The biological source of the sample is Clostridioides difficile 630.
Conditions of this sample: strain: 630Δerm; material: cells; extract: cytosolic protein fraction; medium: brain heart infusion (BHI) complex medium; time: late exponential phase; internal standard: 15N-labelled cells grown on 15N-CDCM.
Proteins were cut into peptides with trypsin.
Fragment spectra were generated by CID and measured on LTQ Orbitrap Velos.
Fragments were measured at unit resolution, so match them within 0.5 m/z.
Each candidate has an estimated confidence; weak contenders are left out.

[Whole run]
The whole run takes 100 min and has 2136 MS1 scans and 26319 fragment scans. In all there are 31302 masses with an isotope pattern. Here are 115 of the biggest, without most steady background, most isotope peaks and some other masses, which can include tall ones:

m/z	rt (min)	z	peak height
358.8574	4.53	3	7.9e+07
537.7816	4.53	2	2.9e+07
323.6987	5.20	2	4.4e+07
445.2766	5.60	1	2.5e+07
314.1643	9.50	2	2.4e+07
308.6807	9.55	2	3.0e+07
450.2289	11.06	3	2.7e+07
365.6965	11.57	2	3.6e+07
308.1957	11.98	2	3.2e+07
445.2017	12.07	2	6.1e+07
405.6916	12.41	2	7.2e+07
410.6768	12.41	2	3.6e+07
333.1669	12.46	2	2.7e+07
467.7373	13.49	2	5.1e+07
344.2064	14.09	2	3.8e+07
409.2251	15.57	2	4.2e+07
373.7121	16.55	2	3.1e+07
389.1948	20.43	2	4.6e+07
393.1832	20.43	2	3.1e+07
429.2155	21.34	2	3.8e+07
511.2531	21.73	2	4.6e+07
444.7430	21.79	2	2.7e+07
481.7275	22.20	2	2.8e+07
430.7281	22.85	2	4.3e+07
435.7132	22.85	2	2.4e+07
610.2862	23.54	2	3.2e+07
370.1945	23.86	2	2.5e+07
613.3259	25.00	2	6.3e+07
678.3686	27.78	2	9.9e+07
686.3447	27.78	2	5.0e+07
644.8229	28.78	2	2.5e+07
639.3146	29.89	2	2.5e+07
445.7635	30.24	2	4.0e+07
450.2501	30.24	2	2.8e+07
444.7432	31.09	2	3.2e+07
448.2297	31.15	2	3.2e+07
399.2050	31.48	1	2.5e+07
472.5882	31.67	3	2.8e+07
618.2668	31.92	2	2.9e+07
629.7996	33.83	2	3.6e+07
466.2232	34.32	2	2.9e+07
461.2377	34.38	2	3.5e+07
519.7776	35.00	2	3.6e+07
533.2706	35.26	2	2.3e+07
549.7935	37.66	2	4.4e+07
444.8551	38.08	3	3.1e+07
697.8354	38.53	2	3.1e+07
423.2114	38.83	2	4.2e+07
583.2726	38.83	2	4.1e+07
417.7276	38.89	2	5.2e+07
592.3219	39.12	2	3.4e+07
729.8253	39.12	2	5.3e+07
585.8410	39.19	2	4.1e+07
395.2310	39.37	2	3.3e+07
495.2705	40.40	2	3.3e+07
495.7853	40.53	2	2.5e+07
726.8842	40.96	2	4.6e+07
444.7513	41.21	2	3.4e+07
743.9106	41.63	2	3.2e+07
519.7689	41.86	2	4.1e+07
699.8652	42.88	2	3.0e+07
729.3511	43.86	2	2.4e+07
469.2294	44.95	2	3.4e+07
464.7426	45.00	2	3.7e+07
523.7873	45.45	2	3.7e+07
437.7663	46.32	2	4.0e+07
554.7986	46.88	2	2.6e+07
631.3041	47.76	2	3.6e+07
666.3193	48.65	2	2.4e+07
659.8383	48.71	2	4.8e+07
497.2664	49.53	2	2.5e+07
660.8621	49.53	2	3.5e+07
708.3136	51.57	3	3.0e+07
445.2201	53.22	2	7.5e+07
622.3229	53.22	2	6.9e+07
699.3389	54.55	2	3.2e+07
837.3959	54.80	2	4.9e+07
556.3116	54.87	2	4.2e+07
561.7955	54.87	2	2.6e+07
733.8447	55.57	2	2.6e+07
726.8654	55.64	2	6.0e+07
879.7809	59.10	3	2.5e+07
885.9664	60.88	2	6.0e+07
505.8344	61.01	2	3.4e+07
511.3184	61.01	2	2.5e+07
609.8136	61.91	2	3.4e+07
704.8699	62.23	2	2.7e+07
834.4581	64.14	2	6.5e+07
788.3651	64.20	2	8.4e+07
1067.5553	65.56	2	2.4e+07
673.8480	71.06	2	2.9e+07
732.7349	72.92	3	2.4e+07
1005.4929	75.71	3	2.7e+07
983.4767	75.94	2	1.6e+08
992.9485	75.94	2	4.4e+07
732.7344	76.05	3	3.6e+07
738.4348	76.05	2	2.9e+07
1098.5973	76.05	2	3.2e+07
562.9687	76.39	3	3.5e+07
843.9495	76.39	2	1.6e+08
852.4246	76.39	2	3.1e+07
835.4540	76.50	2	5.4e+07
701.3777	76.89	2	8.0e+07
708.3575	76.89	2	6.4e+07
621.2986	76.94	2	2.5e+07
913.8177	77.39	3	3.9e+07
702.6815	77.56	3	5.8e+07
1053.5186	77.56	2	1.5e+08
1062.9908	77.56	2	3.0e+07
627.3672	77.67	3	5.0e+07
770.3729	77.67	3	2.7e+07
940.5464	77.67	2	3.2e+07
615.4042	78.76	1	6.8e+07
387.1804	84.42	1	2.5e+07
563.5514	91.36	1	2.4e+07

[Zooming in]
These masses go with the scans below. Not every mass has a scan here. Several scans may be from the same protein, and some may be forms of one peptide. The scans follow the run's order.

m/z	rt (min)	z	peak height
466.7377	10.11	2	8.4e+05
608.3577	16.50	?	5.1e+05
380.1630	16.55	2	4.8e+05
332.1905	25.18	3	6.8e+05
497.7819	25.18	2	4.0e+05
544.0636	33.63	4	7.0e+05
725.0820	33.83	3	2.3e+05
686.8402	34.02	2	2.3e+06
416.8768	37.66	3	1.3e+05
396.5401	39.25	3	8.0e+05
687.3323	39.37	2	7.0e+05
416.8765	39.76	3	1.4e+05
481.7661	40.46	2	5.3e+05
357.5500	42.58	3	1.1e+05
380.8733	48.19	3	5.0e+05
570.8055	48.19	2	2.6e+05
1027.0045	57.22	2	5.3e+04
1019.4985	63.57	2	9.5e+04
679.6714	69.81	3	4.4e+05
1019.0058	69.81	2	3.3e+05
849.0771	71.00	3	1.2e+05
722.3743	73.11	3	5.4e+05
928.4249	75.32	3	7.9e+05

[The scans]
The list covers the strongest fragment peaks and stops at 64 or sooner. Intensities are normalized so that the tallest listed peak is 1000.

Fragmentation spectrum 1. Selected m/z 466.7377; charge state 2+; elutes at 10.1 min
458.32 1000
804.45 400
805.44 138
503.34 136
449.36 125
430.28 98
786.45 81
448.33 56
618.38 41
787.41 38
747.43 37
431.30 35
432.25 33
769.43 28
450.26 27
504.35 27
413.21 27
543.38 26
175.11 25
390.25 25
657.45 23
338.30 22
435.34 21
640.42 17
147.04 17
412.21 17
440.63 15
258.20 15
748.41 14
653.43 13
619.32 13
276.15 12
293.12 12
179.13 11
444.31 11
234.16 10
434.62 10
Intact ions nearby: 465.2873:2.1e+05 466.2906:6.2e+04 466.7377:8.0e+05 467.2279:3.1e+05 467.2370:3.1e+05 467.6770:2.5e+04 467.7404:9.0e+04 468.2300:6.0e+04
Candidates:
1) KGEDINEK	very high, 99%
From: Transglutaminase-like domain-containing protein (CD630_30430, Q184N0)
Explained peaks:
804.45,y7
805.44,y7 M+1
503.34,y4
430.28,b4
786.45,b7
618.38,y5
747.43,y6
431.30,b4 M+1
769.43,b7-NH3
504.35,y4 M+1
413.21,b4-NH3
543.38,b5
390.25,y3
657.45,b6
412.21,b4-H2O
748.41,y6 M+1
619.32,y5 M+1

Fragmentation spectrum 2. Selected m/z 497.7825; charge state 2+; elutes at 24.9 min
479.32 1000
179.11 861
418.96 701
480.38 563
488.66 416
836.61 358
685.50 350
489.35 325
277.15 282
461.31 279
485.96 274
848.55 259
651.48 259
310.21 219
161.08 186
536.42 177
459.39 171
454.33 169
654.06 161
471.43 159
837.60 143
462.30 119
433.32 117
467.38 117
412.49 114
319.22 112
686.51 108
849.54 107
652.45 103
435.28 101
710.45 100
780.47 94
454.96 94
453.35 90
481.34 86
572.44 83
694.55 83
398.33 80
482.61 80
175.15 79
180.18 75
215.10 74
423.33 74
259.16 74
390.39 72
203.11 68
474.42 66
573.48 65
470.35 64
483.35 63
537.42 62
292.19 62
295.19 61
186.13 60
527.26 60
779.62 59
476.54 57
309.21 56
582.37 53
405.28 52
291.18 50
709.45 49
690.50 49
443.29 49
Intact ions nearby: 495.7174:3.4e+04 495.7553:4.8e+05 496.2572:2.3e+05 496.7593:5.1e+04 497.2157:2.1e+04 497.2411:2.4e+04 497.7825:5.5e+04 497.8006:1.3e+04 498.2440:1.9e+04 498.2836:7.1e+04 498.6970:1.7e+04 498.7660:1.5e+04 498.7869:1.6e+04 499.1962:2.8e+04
Candidates:
1) SAGKDIIYK	very high, 99%
From: Transglutaminase-like domain-containing protein (CD630_30430, Q184N0)
Explained peaks:
418.96,y7++
488.66,prec-H2O++
836.61,y7
685.50,b7
848.55,b8
651.48,y5
310.21,y2
536.42,y4
459.39,b5
454.33,y8++
837.60,y7 M+1
686.51,b7 M+1
849.54,b8 M+1
652.45,y5 M+1
572.44,b6
423.33,y3
390.39,y6++
537.42,y4 M+1
292.19,y2-H2O
779.62,y6
405.28,y3-H2O

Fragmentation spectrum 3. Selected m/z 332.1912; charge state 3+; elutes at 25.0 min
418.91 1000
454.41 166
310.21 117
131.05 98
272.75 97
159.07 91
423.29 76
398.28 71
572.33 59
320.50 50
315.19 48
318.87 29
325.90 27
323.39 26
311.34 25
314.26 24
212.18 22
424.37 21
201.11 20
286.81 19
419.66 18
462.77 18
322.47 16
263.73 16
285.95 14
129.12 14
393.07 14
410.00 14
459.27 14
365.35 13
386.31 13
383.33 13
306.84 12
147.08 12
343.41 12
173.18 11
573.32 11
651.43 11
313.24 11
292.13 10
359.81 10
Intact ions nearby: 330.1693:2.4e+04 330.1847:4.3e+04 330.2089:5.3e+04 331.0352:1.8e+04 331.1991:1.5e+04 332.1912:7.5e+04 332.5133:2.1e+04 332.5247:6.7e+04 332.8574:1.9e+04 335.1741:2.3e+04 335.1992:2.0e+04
Same neutral mass as scan 2, in a different charge state and at about the same time. The peaks in common include scan 2's b6, y2, y3, y7++ and y8++.
Candidates:
1) SAGKDIIYK	very high, 99%
From: Transglutaminase-like domain-containing protein (CD630_30430, Q184N0)
Explained peaks:
418.91,y7++
454.41,y8++
310.21,y2
131.05,a2
159.07,b2
423.29,y3
572.33,b6
212.18,y3++
424.37,y3 M+1
573.32,b6 M+1

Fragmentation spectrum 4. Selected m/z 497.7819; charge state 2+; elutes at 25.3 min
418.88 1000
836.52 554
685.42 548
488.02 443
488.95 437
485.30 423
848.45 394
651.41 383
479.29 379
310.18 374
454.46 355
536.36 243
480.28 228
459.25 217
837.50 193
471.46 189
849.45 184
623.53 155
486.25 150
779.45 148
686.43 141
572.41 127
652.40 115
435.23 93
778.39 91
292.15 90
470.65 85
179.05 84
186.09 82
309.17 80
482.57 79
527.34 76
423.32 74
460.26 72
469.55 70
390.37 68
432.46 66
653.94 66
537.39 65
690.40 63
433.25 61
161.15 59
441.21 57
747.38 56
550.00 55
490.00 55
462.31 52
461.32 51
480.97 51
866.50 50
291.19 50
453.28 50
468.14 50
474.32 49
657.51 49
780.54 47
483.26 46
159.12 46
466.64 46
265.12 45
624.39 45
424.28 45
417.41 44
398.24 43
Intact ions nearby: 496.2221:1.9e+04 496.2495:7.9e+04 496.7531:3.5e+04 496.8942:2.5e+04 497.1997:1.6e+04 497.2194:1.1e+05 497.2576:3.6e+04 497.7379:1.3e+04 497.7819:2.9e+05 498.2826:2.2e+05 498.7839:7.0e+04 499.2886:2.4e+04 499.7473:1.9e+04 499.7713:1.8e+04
Same precursor as scan 2 and at about the same time. The peaks in common include scan 2's y3, y4, y5, y6, y6++, y7, y7++ and y8++.
Candidates:
1) SAGKDIIYK	very high, 99%
From: Transglutaminase-like domain-containing protein (CD630_30430, Q184N0)
Explained peaks:
418.88,y7++
836.52,y7
685.42,b7
848.45,b8
651.41,y5
310.18,y2
454.46,y8++
536.36,y4
459.25,b5
837.50,y7 M+1
849.45,b8 M+1
779.45,y6
686.43,b7 M+1
572.41,b6
652.40,y5 M+1
292.15,y2-H2O
423.32,y3
460.26,b5 M+1
390.37,y6++
537.39,y4 M+1
441.21,b5-H2O
780.54,y6 M+1
159.12,b2

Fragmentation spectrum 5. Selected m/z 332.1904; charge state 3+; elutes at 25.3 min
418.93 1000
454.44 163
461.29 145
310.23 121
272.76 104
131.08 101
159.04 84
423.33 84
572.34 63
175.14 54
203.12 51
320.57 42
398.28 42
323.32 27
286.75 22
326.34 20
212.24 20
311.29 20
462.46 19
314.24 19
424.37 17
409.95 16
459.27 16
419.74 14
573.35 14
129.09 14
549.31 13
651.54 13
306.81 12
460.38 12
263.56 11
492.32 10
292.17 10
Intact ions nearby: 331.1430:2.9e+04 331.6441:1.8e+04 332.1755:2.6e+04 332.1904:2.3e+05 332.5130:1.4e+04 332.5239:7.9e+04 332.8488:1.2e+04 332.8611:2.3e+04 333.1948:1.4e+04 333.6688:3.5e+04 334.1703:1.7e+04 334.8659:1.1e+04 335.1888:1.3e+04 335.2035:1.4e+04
Same neutral mass as scan 4, in a different charge state and at about the same time. The peaks in common include that scan's b2, b5, b6, y2, y3, y7++ and y8++.
Candidates:
1) SAGKDIIYK	very high, 99%
From: Transglutaminase-like domain-containing protein (CD630_30430, Q184N0)
Explained peaks:
418.93,y7++
454.44,y8++
310.23,y2
131.08,a2
159.04,b2
423.33,y3
572.34,b6
286.75,b6++
212.24,y3++
424.37,y3 M+1
459.27,b5
573.35,b6 M+1

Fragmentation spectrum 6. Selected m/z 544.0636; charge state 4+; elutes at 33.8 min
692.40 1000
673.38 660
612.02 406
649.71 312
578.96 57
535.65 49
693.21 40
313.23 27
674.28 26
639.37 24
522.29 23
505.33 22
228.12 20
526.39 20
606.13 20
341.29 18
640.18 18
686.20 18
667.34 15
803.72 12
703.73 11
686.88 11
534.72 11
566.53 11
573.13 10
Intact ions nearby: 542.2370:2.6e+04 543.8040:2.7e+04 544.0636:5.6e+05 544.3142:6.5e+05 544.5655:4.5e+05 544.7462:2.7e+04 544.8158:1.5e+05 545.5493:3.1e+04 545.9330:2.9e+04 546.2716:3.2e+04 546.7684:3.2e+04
Candidates:
1) VGAIVQTVKPEQTQKPAPPGK	very high, 99%
From: Transglutaminase-like domain-containing protein (CD630_30430, Q184N0)
Explained peaks:
692.40,y20+++
673.38,y19+++
612.02,y17+++
649.71,y18+++
578.96,y16+++
313.23,a4
639.37,y12++
228.12,b3
526.39,y10++

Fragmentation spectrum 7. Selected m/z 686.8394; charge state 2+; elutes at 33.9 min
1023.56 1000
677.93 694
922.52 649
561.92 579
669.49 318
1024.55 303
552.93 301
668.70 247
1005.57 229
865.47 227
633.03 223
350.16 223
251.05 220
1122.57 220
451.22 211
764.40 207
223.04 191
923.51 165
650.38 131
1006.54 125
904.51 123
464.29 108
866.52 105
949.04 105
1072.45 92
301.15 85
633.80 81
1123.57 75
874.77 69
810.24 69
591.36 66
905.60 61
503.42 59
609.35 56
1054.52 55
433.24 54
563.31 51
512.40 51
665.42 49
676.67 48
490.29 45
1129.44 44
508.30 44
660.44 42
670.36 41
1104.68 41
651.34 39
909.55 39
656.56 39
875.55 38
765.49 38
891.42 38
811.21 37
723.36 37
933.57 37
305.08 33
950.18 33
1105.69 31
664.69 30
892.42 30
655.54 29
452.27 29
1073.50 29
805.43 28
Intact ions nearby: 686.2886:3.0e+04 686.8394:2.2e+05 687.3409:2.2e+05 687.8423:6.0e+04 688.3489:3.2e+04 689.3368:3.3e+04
Candidates:
1) SYVTGTNSVYGPK	very high, 99%
From: Transglutaminase-like domain-containing protein (CD630_30430, Q184N0)
Explained peaks:
1023.56,y10
677.93,prec-H2O++
922.52,y9
561.92,y11++
1024.55,y10 M+1
552.93,y11-H2O++
1005.57,y10-H2O
865.47,y8
350.16,b3
251.05,b2
1122.57,y11
451.22,b4
764.40,y7
223.04,a2
923.51,y9 M+1
650.38,y6
904.51,y9-H2O
464.29,y4
866.52,y8 M+1
1072.45,b10
301.15,y3
1123.57,y11 M+1
810.24,b8
591.36,b6-H2O
905.60,y9-H2O M+1
609.35,b6
1054.52,b10-H2O
563.31,y5
512.40,y10++
490.29,b5-H2O
1129.44,b11
508.30,b5
651.34,y6 M+1
909.55,b9
765.49,y7 M+1
891.42,b9-H2O
811.21,b8 M+1
723.36,b7
452.27,b4 M+1
1073.50,b10 M+1

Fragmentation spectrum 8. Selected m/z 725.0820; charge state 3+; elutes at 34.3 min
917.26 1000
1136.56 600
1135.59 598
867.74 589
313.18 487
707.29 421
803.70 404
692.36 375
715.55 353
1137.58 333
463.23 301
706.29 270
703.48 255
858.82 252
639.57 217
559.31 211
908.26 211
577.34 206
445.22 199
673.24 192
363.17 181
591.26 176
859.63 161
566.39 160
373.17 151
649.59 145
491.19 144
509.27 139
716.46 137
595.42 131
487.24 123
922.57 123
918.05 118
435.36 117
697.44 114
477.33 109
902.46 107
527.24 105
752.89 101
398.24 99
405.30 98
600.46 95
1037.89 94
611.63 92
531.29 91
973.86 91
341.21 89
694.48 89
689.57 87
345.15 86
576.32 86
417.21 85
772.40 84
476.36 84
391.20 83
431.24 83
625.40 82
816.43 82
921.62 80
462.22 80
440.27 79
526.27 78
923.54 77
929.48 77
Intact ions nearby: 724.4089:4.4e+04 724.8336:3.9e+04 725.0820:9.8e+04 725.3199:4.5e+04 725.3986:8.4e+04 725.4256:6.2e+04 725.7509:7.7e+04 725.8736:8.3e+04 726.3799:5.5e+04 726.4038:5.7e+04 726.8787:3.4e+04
Same neutral mass as scan 6, at another charge and at about the same time. Shared peaks include that scan's y10++, y12++, y18+++, y19+++ and y20+++.
Candidates:
1) VGAIVQTVKPEQTQKPAPPGK	very high, 99%
From: Transglutaminase-like domain-containing protein (CD630_30430, Q184N0)
Explained peaks:
917.26,y17++
867.74,y16++
803.70,y15++
692.36,y20+++
703.48,y13++
639.57,y12++
673.24,y19+++
566.39,y6
649.59,y18+++
752.89,y14++
398.24,y4
1037.89,y20++
973.86,y18++
341.21,b4
694.48,y7
440.27,b5
526.27,y10++

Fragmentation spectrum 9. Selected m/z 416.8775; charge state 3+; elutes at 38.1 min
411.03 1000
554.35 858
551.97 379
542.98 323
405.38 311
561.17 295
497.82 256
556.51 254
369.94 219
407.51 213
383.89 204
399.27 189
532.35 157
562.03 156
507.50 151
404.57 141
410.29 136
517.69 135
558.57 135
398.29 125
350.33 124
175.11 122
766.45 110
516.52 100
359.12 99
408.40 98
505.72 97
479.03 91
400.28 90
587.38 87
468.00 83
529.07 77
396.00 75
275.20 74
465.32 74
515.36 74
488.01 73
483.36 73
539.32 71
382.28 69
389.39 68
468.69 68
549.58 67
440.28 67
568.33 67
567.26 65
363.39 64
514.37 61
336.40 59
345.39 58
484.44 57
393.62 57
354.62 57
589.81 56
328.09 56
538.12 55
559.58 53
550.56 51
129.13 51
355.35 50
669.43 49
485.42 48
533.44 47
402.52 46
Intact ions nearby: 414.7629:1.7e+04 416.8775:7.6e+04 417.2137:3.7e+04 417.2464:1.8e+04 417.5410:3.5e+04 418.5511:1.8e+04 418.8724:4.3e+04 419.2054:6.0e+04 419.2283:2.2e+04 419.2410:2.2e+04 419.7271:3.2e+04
Candidates:
1) HTMLPHQEGAK	very high, 99%
From: Transglutaminase-like domain-containing protein (CD630_30430, Q184N0)
Explained peaks:
411.03,prec-H2O+++
551.97,b10++
542.98,b10-H2O++
556.51,y10++
383.89,y7++
532.35,y5
507.50,b9-H2O++
350.33,b6-H2O++
766.45,y7
516.52,b9++
359.12,b6++
505.72,y9++
479.03,b8-H2O++
275.20,y3
465.32,b4-H2O
488.01,b8++
483.36,b4
440.28,y8++
669.43,y6
533.44,y5 M+1

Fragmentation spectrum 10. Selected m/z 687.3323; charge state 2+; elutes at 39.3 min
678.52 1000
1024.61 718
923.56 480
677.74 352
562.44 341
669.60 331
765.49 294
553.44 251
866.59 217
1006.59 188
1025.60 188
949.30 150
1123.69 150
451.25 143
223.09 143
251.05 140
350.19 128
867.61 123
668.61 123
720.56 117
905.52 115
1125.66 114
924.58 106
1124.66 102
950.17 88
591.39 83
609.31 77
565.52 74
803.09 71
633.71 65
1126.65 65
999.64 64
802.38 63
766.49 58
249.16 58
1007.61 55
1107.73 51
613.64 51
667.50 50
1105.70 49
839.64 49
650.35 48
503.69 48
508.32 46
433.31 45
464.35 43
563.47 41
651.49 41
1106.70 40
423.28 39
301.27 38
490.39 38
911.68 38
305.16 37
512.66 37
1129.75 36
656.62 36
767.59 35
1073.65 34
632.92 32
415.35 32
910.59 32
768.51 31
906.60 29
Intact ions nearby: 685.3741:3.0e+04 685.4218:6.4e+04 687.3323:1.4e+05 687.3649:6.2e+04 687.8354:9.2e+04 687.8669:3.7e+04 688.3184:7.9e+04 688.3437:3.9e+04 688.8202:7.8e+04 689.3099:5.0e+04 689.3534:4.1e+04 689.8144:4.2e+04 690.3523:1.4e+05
Relative to scan 7, this peptide measures about 0.99 Da heavier. Recurring here: scan 7's b3, b4, b5, b6, y3, y4 and y6.
Candidates:
1) SYVTGTN[Deamidated]SVYGPK	very high, 98%
From: Transglutaminase-like domain-containing protein (CD630_30430, Q184N0)
Explained peaks:
678.52,prec-H2O++
1024.61,y10
923.56,y9
562.44,y11++
765.49,y7
553.44,y11-H2O++
866.59,y8
1006.59,y10-H2O
1025.60,y10 M+1
1123.69,y11
451.25,b4
223.09,a2
350.19,b3
867.61,y8 M+1
905.52,y9-H2O
924.58,y9 M+1
1124.66,y11 M+1
591.39,b6-H2O
609.31,b6
766.49,y7 M+1
1105.70,y11-H2O
650.35,y6
508.32,b5
433.31,b4-H2O
464.35,y4
423.28,a4
301.27,y3
490.39,b5-H2O
1073.65,b10
910.59,b9

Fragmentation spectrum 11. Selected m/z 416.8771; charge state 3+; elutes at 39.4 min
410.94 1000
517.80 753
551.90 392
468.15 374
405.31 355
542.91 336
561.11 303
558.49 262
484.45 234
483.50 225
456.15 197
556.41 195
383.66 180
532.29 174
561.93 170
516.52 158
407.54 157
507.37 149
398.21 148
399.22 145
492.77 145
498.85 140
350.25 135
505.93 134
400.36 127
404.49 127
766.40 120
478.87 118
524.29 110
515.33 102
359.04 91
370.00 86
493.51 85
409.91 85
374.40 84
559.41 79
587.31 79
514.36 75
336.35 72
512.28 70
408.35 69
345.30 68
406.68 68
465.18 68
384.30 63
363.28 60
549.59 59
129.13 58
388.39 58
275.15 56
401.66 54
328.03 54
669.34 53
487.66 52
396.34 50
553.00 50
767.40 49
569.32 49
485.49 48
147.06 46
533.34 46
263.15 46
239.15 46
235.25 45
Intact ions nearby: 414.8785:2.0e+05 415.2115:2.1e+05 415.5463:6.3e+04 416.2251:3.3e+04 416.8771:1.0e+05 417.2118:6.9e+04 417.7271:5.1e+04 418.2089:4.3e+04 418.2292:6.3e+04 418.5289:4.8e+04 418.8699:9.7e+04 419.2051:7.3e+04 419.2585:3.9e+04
The same precursor as scan 9. Shared peaks include scan 9's b10++, y3, y5, y6, y7, y7++, y9++ and y10++.
Candidates:
1) HTMLPHQEGAK	very high, 99%
From: Transglutaminase-like domain-containing protein (CD630_30430, Q184N0)
Explained peaks:
410.94,prec-H2O+++
551.90,b10++
542.91,b10-H2O++
556.41,y10++
383.66,y7++
532.29,y5
516.52,b9++
507.37,b9-H2O++
350.25,b6-H2O++
505.93,y9++
766.40,y7
478.87,b8-H2O++
359.04,b6++
370.00,b3
465.18,b4-H2O
275.15,y3
669.34,y6
767.40,y7 M+1
147.06,y1
533.34,y5 M+1
239.15,b2

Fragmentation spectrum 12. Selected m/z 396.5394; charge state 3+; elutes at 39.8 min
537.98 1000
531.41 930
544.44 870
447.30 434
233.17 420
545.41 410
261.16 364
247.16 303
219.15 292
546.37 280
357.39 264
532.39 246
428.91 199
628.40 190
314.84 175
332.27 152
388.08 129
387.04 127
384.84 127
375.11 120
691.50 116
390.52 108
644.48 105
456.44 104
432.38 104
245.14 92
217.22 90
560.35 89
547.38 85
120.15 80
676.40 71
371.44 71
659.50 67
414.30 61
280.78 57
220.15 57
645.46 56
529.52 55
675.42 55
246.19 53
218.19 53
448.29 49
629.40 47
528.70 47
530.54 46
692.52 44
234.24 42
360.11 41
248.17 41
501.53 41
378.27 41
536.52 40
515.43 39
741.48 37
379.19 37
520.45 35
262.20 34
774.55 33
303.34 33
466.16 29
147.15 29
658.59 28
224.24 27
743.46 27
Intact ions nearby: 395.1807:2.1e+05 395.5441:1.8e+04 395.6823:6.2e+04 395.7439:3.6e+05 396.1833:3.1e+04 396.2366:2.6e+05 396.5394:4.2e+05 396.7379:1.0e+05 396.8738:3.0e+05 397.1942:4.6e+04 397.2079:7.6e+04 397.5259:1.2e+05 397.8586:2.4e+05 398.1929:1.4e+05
Candidates:
1) LYHVDIDANK	very high, 99%
From: Transglutaminase-like domain-containing protein (CD630_30430, Q184N0)
Explained peaks:
537.98,y9++
447.30,y4
261.16,y2
428.91,b7++
628.40,b5
314.84,b5++
332.27,y3
388.08,y7++
456.44,y8++
560.35,y5
371.44,b6++
414.30,b3
280.78,y5++
675.42,y6
448.29,y4 M+1
629.40,b5 M+1
741.48,b6
774.55,y7
147.15,y1

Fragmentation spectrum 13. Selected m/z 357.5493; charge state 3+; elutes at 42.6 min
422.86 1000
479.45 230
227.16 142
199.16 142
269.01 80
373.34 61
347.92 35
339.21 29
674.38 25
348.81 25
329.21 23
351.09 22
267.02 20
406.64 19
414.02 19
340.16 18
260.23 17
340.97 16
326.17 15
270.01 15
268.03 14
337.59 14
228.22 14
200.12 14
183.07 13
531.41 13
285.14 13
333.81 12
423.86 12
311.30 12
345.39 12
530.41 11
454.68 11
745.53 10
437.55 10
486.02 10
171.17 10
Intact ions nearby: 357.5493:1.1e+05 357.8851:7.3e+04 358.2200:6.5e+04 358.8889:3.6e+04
Candidates:
1) ILVAYNHIK	very high, 99%
From: Transglutaminase-like domain-containing protein (CD630_30430, Q184N0)
Explained peaks:
422.86,y7++
479.45,y8++
227.16,b2
373.34,y6++

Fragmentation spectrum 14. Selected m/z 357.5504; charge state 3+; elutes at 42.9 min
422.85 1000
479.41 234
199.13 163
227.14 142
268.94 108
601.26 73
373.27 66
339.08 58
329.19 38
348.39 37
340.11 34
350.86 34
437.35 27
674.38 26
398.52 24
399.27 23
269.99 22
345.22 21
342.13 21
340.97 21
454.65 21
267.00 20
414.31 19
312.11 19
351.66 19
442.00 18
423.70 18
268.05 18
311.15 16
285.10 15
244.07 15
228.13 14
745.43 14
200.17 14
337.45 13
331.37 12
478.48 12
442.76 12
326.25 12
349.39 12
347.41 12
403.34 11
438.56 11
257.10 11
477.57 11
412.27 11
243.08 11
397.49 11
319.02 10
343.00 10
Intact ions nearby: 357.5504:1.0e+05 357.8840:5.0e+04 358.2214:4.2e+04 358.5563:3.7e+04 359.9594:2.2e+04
The same precursor as scan 13 and at about the same time. The peaks in common include scan 13's b2, y6++, y7++ and y8++.
Candidates:
1) ILVAYNHIK	very high, 99%
From: Transglutaminase-like domain-containing protein (CD630_30430, Q184N0)
Explained peaks:
422.85,y7++
479.41,y8++
227.14,b2
373.27,y6++

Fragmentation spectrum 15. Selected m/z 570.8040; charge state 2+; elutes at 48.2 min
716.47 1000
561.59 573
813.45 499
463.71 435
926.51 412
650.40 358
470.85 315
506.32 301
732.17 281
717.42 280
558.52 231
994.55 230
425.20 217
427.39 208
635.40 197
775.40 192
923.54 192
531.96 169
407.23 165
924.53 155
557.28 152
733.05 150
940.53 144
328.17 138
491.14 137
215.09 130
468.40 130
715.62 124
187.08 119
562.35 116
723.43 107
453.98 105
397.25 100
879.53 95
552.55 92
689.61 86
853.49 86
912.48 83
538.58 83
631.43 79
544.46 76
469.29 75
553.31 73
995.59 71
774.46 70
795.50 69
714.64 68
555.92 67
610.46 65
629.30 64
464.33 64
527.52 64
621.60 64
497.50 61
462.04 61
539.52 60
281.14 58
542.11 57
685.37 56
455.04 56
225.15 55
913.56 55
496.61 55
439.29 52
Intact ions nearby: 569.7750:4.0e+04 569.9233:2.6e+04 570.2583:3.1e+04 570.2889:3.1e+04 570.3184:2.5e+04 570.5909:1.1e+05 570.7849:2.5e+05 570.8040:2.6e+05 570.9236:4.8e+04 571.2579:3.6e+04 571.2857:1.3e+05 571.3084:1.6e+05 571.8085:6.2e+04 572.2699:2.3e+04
Candidates:
1) SLSHPLPFDK	very high, 99%
From: Transglutaminase-like domain-containing protein (CD630_30430, Q184N0)
Explained peaks:
716.47,y6
561.59,prec-H2O++
470.85,y8++
506.32,y4
717.42,y6 M+1
994.55,b9
425.20,b4
427.39,y7++
635.40,b6
923.54,y8-NH3
407.23,b4-H2O
940.53,y8
397.25,a4
879.53,b8
853.49,y7
995.59,b9 M+1
527.52,y9++

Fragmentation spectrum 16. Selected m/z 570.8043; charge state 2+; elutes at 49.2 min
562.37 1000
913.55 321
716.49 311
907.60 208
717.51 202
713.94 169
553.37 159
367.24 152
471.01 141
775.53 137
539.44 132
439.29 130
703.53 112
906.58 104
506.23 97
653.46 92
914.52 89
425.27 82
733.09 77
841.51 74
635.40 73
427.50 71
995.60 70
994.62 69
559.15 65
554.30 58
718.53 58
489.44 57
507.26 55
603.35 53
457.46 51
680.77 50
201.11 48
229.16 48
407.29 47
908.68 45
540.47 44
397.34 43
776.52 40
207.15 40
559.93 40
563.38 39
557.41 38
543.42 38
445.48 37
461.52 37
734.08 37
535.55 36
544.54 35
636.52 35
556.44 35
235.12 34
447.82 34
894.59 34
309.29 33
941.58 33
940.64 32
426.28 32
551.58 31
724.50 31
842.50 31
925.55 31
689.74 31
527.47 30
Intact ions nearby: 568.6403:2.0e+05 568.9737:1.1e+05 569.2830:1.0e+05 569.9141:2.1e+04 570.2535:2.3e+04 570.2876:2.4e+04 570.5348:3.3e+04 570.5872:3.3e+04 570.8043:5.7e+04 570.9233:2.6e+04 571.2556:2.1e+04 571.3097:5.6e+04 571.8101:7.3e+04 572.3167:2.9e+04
Same precursor as scan 15. Recurring here: that scan's b4, b6, b9, y4, y6 and y8++.
Candidates:
1) SLSHPLPFDK	very high, 98%
From: Transglutaminase-like domain-containing protein (CD630_30430, Q184N0)
Explained peaks:
716.49,y6
471.01,y8++
506.23,y4
425.27,b4
635.40,b6
994.62,b9
201.11,b2
407.29,b4-H2O
397.34,a4
636.52,b6 M+1
426.28,b4 M+1

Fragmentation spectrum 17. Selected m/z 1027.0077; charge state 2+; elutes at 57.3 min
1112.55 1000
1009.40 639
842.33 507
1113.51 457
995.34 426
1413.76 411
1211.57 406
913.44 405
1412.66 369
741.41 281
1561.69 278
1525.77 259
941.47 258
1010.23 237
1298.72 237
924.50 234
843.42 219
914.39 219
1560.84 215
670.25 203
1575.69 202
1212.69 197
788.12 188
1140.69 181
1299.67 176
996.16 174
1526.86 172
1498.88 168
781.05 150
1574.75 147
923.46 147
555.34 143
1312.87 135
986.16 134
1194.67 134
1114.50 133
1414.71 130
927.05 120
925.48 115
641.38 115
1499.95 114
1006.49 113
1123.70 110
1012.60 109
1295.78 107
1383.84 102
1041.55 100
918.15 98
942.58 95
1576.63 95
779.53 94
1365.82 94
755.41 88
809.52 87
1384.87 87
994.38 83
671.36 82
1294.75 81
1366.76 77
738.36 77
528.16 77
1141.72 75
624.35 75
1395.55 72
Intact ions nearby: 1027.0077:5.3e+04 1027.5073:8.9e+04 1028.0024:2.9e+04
Candidates:
1) LSQAQLNSVAQATADFM[Oxidation]NK	very high, 99%
From: Transglutaminase-like domain-containing protein (CD630_30430, Q184N0)
Explained peaks:
1112.55,y10
842.33,y7 or b8
1113.51,y10 M+1
1211.57,y11
913.44,y8
1412.66,y13
741.41,y6
1525.77,y14
941.47,b9
1298.72,y12
924.50,b9-NH3
914.39,y8 M+1
670.25,y5
1212.69,y11 M+1
1140.69,b11
1299.67,y12 M+1
1526.86,y14 M+1
1498.88,b15
923.46,b9-H2O
555.34,y4
1312.87,b13
1194.67,b12-NH3 or y11-NH3
927.05,y17++
925.48,b9-NH3 M+1
641.38,b6
1499.95,b15 M+1
1012.60,b10
1383.84,b14
1041.55,y9
942.58,b9 M+1
1365.82,b14-H2O
755.41,b7
1384.87,b14 M+1
671.36,y5 M+1
1294.75,b13-H2O
738.36,b7-NH3
528.16,b5
1141.72,b11 M+1
624.35,b6-NH3
1395.55,y13-NH3

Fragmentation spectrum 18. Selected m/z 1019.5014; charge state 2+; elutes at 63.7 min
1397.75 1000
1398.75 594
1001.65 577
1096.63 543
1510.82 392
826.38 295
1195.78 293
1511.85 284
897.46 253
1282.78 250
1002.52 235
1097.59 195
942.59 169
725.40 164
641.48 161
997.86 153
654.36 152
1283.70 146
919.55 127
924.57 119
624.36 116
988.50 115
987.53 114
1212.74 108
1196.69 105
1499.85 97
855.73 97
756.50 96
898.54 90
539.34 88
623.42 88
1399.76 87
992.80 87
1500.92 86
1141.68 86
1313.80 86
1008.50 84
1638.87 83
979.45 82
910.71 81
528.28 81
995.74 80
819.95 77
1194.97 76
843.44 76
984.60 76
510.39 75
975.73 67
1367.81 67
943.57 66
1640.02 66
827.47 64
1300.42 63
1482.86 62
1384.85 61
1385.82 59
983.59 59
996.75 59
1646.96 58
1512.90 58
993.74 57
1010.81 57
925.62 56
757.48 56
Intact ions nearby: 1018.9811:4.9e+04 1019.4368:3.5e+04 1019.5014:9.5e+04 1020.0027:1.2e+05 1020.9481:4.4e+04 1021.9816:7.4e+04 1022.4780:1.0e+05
Against scan 17, the neutral mass is about 15.01 Da lighter. The peaks in common include that scan's b5 and b6. Shifted by that mass, divided by the ion's charge: scan 17's y13 to 1397.75, y14 to 1510.82, y17++ to 919.55.
Candidates:
1) LSQAQLN[Deamidated]SVAQATADFMNK	very high, 98%
From: Transglutaminase-like domain-containing protein (CD630_30430, Q184N0)
Explained peaks:
1397.75,y13
1398.75,y13 M+1
1096.63,y10
1510.82,y14
826.38,y7
1195.78,y11 or b12-NH3
1511.85,y14 M+1
897.46,y8
1282.78,y12
1097.59,y10 M+1
942.59,b9
725.40,y6
641.48,b6
654.36,y5
1283.70,y12 M+1
919.55,y17++
924.57,b9-H2O
624.36,b6-NH3
1212.74,b12
1499.85,b15
855.73,y16++
756.50,b7
898.54,y8 M+1
539.34,y4
623.42,b6-H2O
1500.92,b15 M+1
1141.68,b11
1313.80,b13
1008.50,y9-NH3
1638.87,y15
910.71,y17-H2O++
528.28,b5
995.74,b10-H2O
819.95,y15++
843.44,b8
510.39,b5-H2O
1367.81,b14-NH3
943.57,b9 M+1
1640.02,y15 M+1
827.47,y7 M+1
1482.86,b15-NH3
1384.85,b14
1385.82,b14 M+1
1646.96,b16
1010.81,prec-H2O++
757.48,b7 M+1

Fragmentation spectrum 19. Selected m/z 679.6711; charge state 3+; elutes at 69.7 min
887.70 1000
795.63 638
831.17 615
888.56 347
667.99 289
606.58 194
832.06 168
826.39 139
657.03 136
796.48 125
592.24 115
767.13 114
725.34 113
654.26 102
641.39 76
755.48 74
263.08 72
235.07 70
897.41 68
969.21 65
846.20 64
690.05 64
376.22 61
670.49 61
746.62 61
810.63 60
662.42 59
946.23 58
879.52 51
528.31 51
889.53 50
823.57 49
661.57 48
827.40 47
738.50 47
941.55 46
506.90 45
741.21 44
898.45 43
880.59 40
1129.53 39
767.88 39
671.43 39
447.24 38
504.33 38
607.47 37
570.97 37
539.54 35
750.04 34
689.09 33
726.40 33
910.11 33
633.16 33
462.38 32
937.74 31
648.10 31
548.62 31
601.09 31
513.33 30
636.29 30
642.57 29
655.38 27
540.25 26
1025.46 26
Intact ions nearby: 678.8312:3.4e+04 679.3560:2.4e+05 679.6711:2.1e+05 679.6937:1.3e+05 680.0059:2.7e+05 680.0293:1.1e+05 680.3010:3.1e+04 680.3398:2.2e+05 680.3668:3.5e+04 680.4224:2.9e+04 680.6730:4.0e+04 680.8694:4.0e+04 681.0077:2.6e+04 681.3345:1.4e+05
Relative to scan 18, the neutral mass is about 1.00 Da lighter. Recurring here: that scan's b5, b6, y5, y6, y7 and y8.
Candidates:
1) LSQAQLNSVAQATADFMNK	very high, 99%
From: Transglutaminase-like domain-containing protein (CD630_30430, Q184N0)
Explained peaks:
606.58,b12++
826.39,y7
657.03,b13++
725.34,y6
654.26,y5
641.39,b6
897.41,y8
528.31,b5
823.57,b16++
827.40,y7 M+1
941.55,b9
506.90,b10++
898.45,y8 M+1
750.04,b15++
726.40,y6 M+1
513.33,y9++
636.29,y5-H2O
642.57,b6 M+1
655.38,y5 M+1
1025.46,y9

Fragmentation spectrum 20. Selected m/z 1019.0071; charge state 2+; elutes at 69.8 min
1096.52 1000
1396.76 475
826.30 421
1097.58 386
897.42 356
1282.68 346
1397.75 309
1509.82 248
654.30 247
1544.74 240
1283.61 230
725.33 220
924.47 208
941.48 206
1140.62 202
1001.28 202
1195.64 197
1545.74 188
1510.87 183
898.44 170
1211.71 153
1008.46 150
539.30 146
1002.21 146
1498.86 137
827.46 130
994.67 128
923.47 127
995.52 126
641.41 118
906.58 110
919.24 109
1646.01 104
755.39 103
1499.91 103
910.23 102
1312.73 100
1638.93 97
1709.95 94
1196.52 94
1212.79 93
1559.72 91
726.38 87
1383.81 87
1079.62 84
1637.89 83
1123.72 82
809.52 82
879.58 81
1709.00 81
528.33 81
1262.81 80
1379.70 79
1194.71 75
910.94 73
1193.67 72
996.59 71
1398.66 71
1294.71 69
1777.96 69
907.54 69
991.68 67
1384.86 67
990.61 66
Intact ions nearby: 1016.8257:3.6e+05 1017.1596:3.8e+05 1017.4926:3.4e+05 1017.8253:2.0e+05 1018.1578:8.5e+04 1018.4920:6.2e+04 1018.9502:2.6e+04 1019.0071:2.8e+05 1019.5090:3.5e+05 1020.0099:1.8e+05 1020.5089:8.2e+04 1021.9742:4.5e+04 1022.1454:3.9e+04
The same neutral mass as scan 19, at another charge and at about the same time. Recurring here: that scan's b5, b6, b9, y5, y6, y7 and y8.
Candidates:
1) LSQAQLNSVAQATADFMNK	very high, 99%
From: Transglutaminase-like domain-containing protein (CD630_30430, Q184N0)
Explained peaks:
1096.52,y10
1396.76,y13
826.30,y7
1097.58,y10 M+1
897.42,y8
1282.68,y12
1397.75,y13 M+1
1509.82,y14
654.30,y5
1283.61,y12 M+1
725.33,y6
924.47,b9-NH3
941.48,b9
1140.62,b11
1195.64,y11
1510.87,y14 M+1
898.44,y8 M+1
1211.71,b12
1008.46,y9-NH3
539.30,y4
1498.86,b15
827.46,y7 M+1
923.47,b9-H2O
641.41,b6
919.24,y17++
755.39,b7
1499.91,b15 M+1
1312.73,b13
1638.93,y15 M+1
1709.95,y16 M+1
1196.52,y11 M+1
1212.79,b12 M+1
726.38,y6 M+1
1383.81,b14
1637.89,y15
1709.00,y16
528.33,b5
1379.70,y13-NH3
1194.71,b12-NH3
1193.67,b12-H2O
1294.71,b13-H2O
1384.86,b14 M+1

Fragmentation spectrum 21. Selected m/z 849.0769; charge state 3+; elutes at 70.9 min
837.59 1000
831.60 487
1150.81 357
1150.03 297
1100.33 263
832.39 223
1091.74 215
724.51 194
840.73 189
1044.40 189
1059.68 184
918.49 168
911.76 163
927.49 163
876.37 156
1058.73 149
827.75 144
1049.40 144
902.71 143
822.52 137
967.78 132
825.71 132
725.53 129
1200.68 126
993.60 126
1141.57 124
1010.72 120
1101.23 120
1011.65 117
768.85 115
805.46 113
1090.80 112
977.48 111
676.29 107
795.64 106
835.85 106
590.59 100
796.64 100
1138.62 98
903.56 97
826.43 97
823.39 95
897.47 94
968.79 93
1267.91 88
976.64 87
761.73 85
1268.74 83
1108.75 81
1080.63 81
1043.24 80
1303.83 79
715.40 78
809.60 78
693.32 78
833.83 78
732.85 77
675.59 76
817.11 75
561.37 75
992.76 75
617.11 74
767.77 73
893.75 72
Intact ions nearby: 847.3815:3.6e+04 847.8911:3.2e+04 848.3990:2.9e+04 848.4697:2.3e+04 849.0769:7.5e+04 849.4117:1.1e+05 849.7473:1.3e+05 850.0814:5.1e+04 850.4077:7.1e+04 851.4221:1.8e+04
Candidates:
1) NNTTYVDWNAVEGANTAYTLVTK	high, 90%
From: Transglutaminase-like domain-containing protein (CD630_30430, Q184N0)
Explained peaks:
724.51,y6
825.71,b15++
1010.72,y9
977.48,b8-NH3
676.29,b6-NH3
795.64,y7
1138.62,y11
976.64,y18++
1108.75,y20++
693.32,b6
732.85,b13++
561.37,y5

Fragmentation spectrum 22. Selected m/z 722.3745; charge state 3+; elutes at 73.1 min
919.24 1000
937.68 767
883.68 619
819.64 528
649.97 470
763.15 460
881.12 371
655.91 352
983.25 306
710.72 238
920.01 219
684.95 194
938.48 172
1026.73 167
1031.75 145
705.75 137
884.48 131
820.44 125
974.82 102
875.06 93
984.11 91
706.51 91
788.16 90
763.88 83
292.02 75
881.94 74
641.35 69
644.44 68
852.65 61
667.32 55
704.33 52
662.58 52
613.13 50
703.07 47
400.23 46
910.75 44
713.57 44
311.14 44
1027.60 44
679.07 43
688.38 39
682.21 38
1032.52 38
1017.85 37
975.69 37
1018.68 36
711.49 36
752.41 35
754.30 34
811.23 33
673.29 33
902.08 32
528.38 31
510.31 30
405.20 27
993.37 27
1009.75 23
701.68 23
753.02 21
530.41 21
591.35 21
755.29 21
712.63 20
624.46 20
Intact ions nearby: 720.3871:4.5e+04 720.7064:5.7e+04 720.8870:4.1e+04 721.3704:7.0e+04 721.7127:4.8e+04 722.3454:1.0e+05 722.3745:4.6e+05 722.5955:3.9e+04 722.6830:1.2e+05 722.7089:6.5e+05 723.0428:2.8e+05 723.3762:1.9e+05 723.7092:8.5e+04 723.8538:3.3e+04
Compared with scan 20, the neutral mass is about 128.10 Da heavier. Shared peaks include that scan's b5 and b6. Shifted by that mass, divided by the ion's charge: scan 20's y4 to 667.32 (y5 here), y17++ to 983.25 (y18++ here).
Candidates:
1) LSQAQLNSVAQATADFMNKK	very high, 99%
From: Transglutaminase-like domain-containing protein (CD630_30430, Q184N0)
Explained peaks:
919.24,y17++
883.68,y16++
819.64,y15++
763.15,y14++
655.91,y18+++
983.25,y18++
684.95,y19+++
1026.73,y19++
705.75,y13++
641.35,b6
667.32,y5
662.58,y12++
400.23,b4
311.14,b3-H2O
528.38,b5
510.31,b5-H2O

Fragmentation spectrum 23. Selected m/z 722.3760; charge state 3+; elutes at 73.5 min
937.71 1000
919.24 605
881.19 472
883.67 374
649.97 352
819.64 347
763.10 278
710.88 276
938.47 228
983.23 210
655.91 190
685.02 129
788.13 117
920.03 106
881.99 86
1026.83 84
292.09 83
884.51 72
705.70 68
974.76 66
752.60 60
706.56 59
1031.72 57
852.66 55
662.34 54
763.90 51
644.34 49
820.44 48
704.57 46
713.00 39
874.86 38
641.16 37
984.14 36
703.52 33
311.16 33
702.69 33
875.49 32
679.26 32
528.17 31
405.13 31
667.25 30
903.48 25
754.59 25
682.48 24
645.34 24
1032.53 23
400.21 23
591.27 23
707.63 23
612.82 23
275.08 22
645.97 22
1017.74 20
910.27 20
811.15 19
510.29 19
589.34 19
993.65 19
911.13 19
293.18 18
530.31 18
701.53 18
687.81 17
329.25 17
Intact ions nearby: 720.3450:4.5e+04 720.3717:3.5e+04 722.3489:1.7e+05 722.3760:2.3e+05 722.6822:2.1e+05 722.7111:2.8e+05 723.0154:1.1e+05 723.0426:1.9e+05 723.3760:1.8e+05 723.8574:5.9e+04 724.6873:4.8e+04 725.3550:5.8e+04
The same precursor as scan 22 and at about the same time. Shared peaks include scan 22's y14++, y15++, y16++, y17++, y18++, y18+++, y19++ and y19+++.
Candidates:
1) LSQAQLNSVAQATADFMNKK	high, 90%
From: Transglutaminase-like domain-containing protein (CD630_30430, Q184N0)
Explained peaks:
919.24,y17++
883.67,y16++
819.64,y15++
763.10,y14++
983.23,y18++
655.91,y18+++
685.02,y19+++
1026.83,y19++
662.34,y12++
311.16,b3-H2O
528.17,b5
667.25,y5
400.21,b4
612.82,y11++
275.08,y2

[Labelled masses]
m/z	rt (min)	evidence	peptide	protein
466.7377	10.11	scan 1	KGEDINEK	Transglutaminase-like domain-containing protein (Q184N0)
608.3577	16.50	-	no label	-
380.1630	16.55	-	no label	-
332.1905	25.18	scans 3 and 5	SAGKDIIYK	Transglutaminase-like domain-containing protein (Q184N0)
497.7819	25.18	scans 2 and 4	SAGKDIIYK	Transglutaminase-like domain-containing protein (Q184N0)
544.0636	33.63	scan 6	VGAIVQTVKPEQTQKPAPPGK	Transglutaminase-like domain-containing protein (Q184N0)
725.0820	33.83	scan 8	VGAIVQTVKPEQTQKPAPPGK	Transglutaminase-like domain-containing protein (Q184N0)
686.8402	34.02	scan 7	SYVTGTNSVYGPK	Transglutaminase-like domain-containing protein (Q184N0)
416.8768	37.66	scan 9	HTMLPHQEGAK	Transglutaminase-like domain-containing protein (Q184N0)
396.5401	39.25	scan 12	LYHVDIDANK	Transglutaminase-like domain-containing protein (Q184N0)
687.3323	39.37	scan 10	SYVTGTN[Deamidated]SVYGPK	Transglutaminase-like domain-containing protein (Q184N0)
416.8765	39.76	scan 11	HTMLPHQEGAK	Transglutaminase-like domain-containing protein (Q184N0)
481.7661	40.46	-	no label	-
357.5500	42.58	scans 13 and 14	ILVAYNHIK	Transglutaminase-like domain-containing protein (Q184N0)
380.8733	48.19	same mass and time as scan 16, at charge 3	SLSHPLPFDK	Transglutaminase-like domain-containing protein (Q184N0)
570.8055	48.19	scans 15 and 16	SLSHPLPFDK	Transglutaminase-like domain-containing protein (Q184N0)
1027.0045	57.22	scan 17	LSQAQLNSVAQATADFM[Oxidation]NK	Transglutaminase-like domain-containing protein (Q184N0)
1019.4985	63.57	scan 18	LSQAQLN[Deamidated]SVAQATADFMNK	Transglutaminase-like domain-containing protein (Q184N0)
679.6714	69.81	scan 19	LSQAQLNSVAQATADFMNK	Transglutaminase-like domain-containing protein (Q184N0)
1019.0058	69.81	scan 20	LSQAQLNSVAQATADFMNK	Transglutaminase-like domain-containing protein (Q184N0)
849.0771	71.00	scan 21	NNTTYVDWNAVEGANTAYTLVTK	Transglutaminase-like domain-containing protein (Q184N0)
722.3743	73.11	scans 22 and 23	LSQAQLNSVAQATADFMNKK	Transglutaminase-like domain-containing protein (Q184N0)
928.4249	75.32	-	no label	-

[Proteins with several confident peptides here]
- Scans 1, 2, 3, 4, 5, 6, 7, 8, 9, 10, 11, 12, 13, 14, 15, 16, 17, 18, 19, 20, 21, 22 and 23: 11 peptides of Transglutaminase-like domain-containing protein (CD630_30430, Q184N0). These scans cover residues 41-73, 84-115, 159-187, 193-224 and 232-239 of its 353 residues.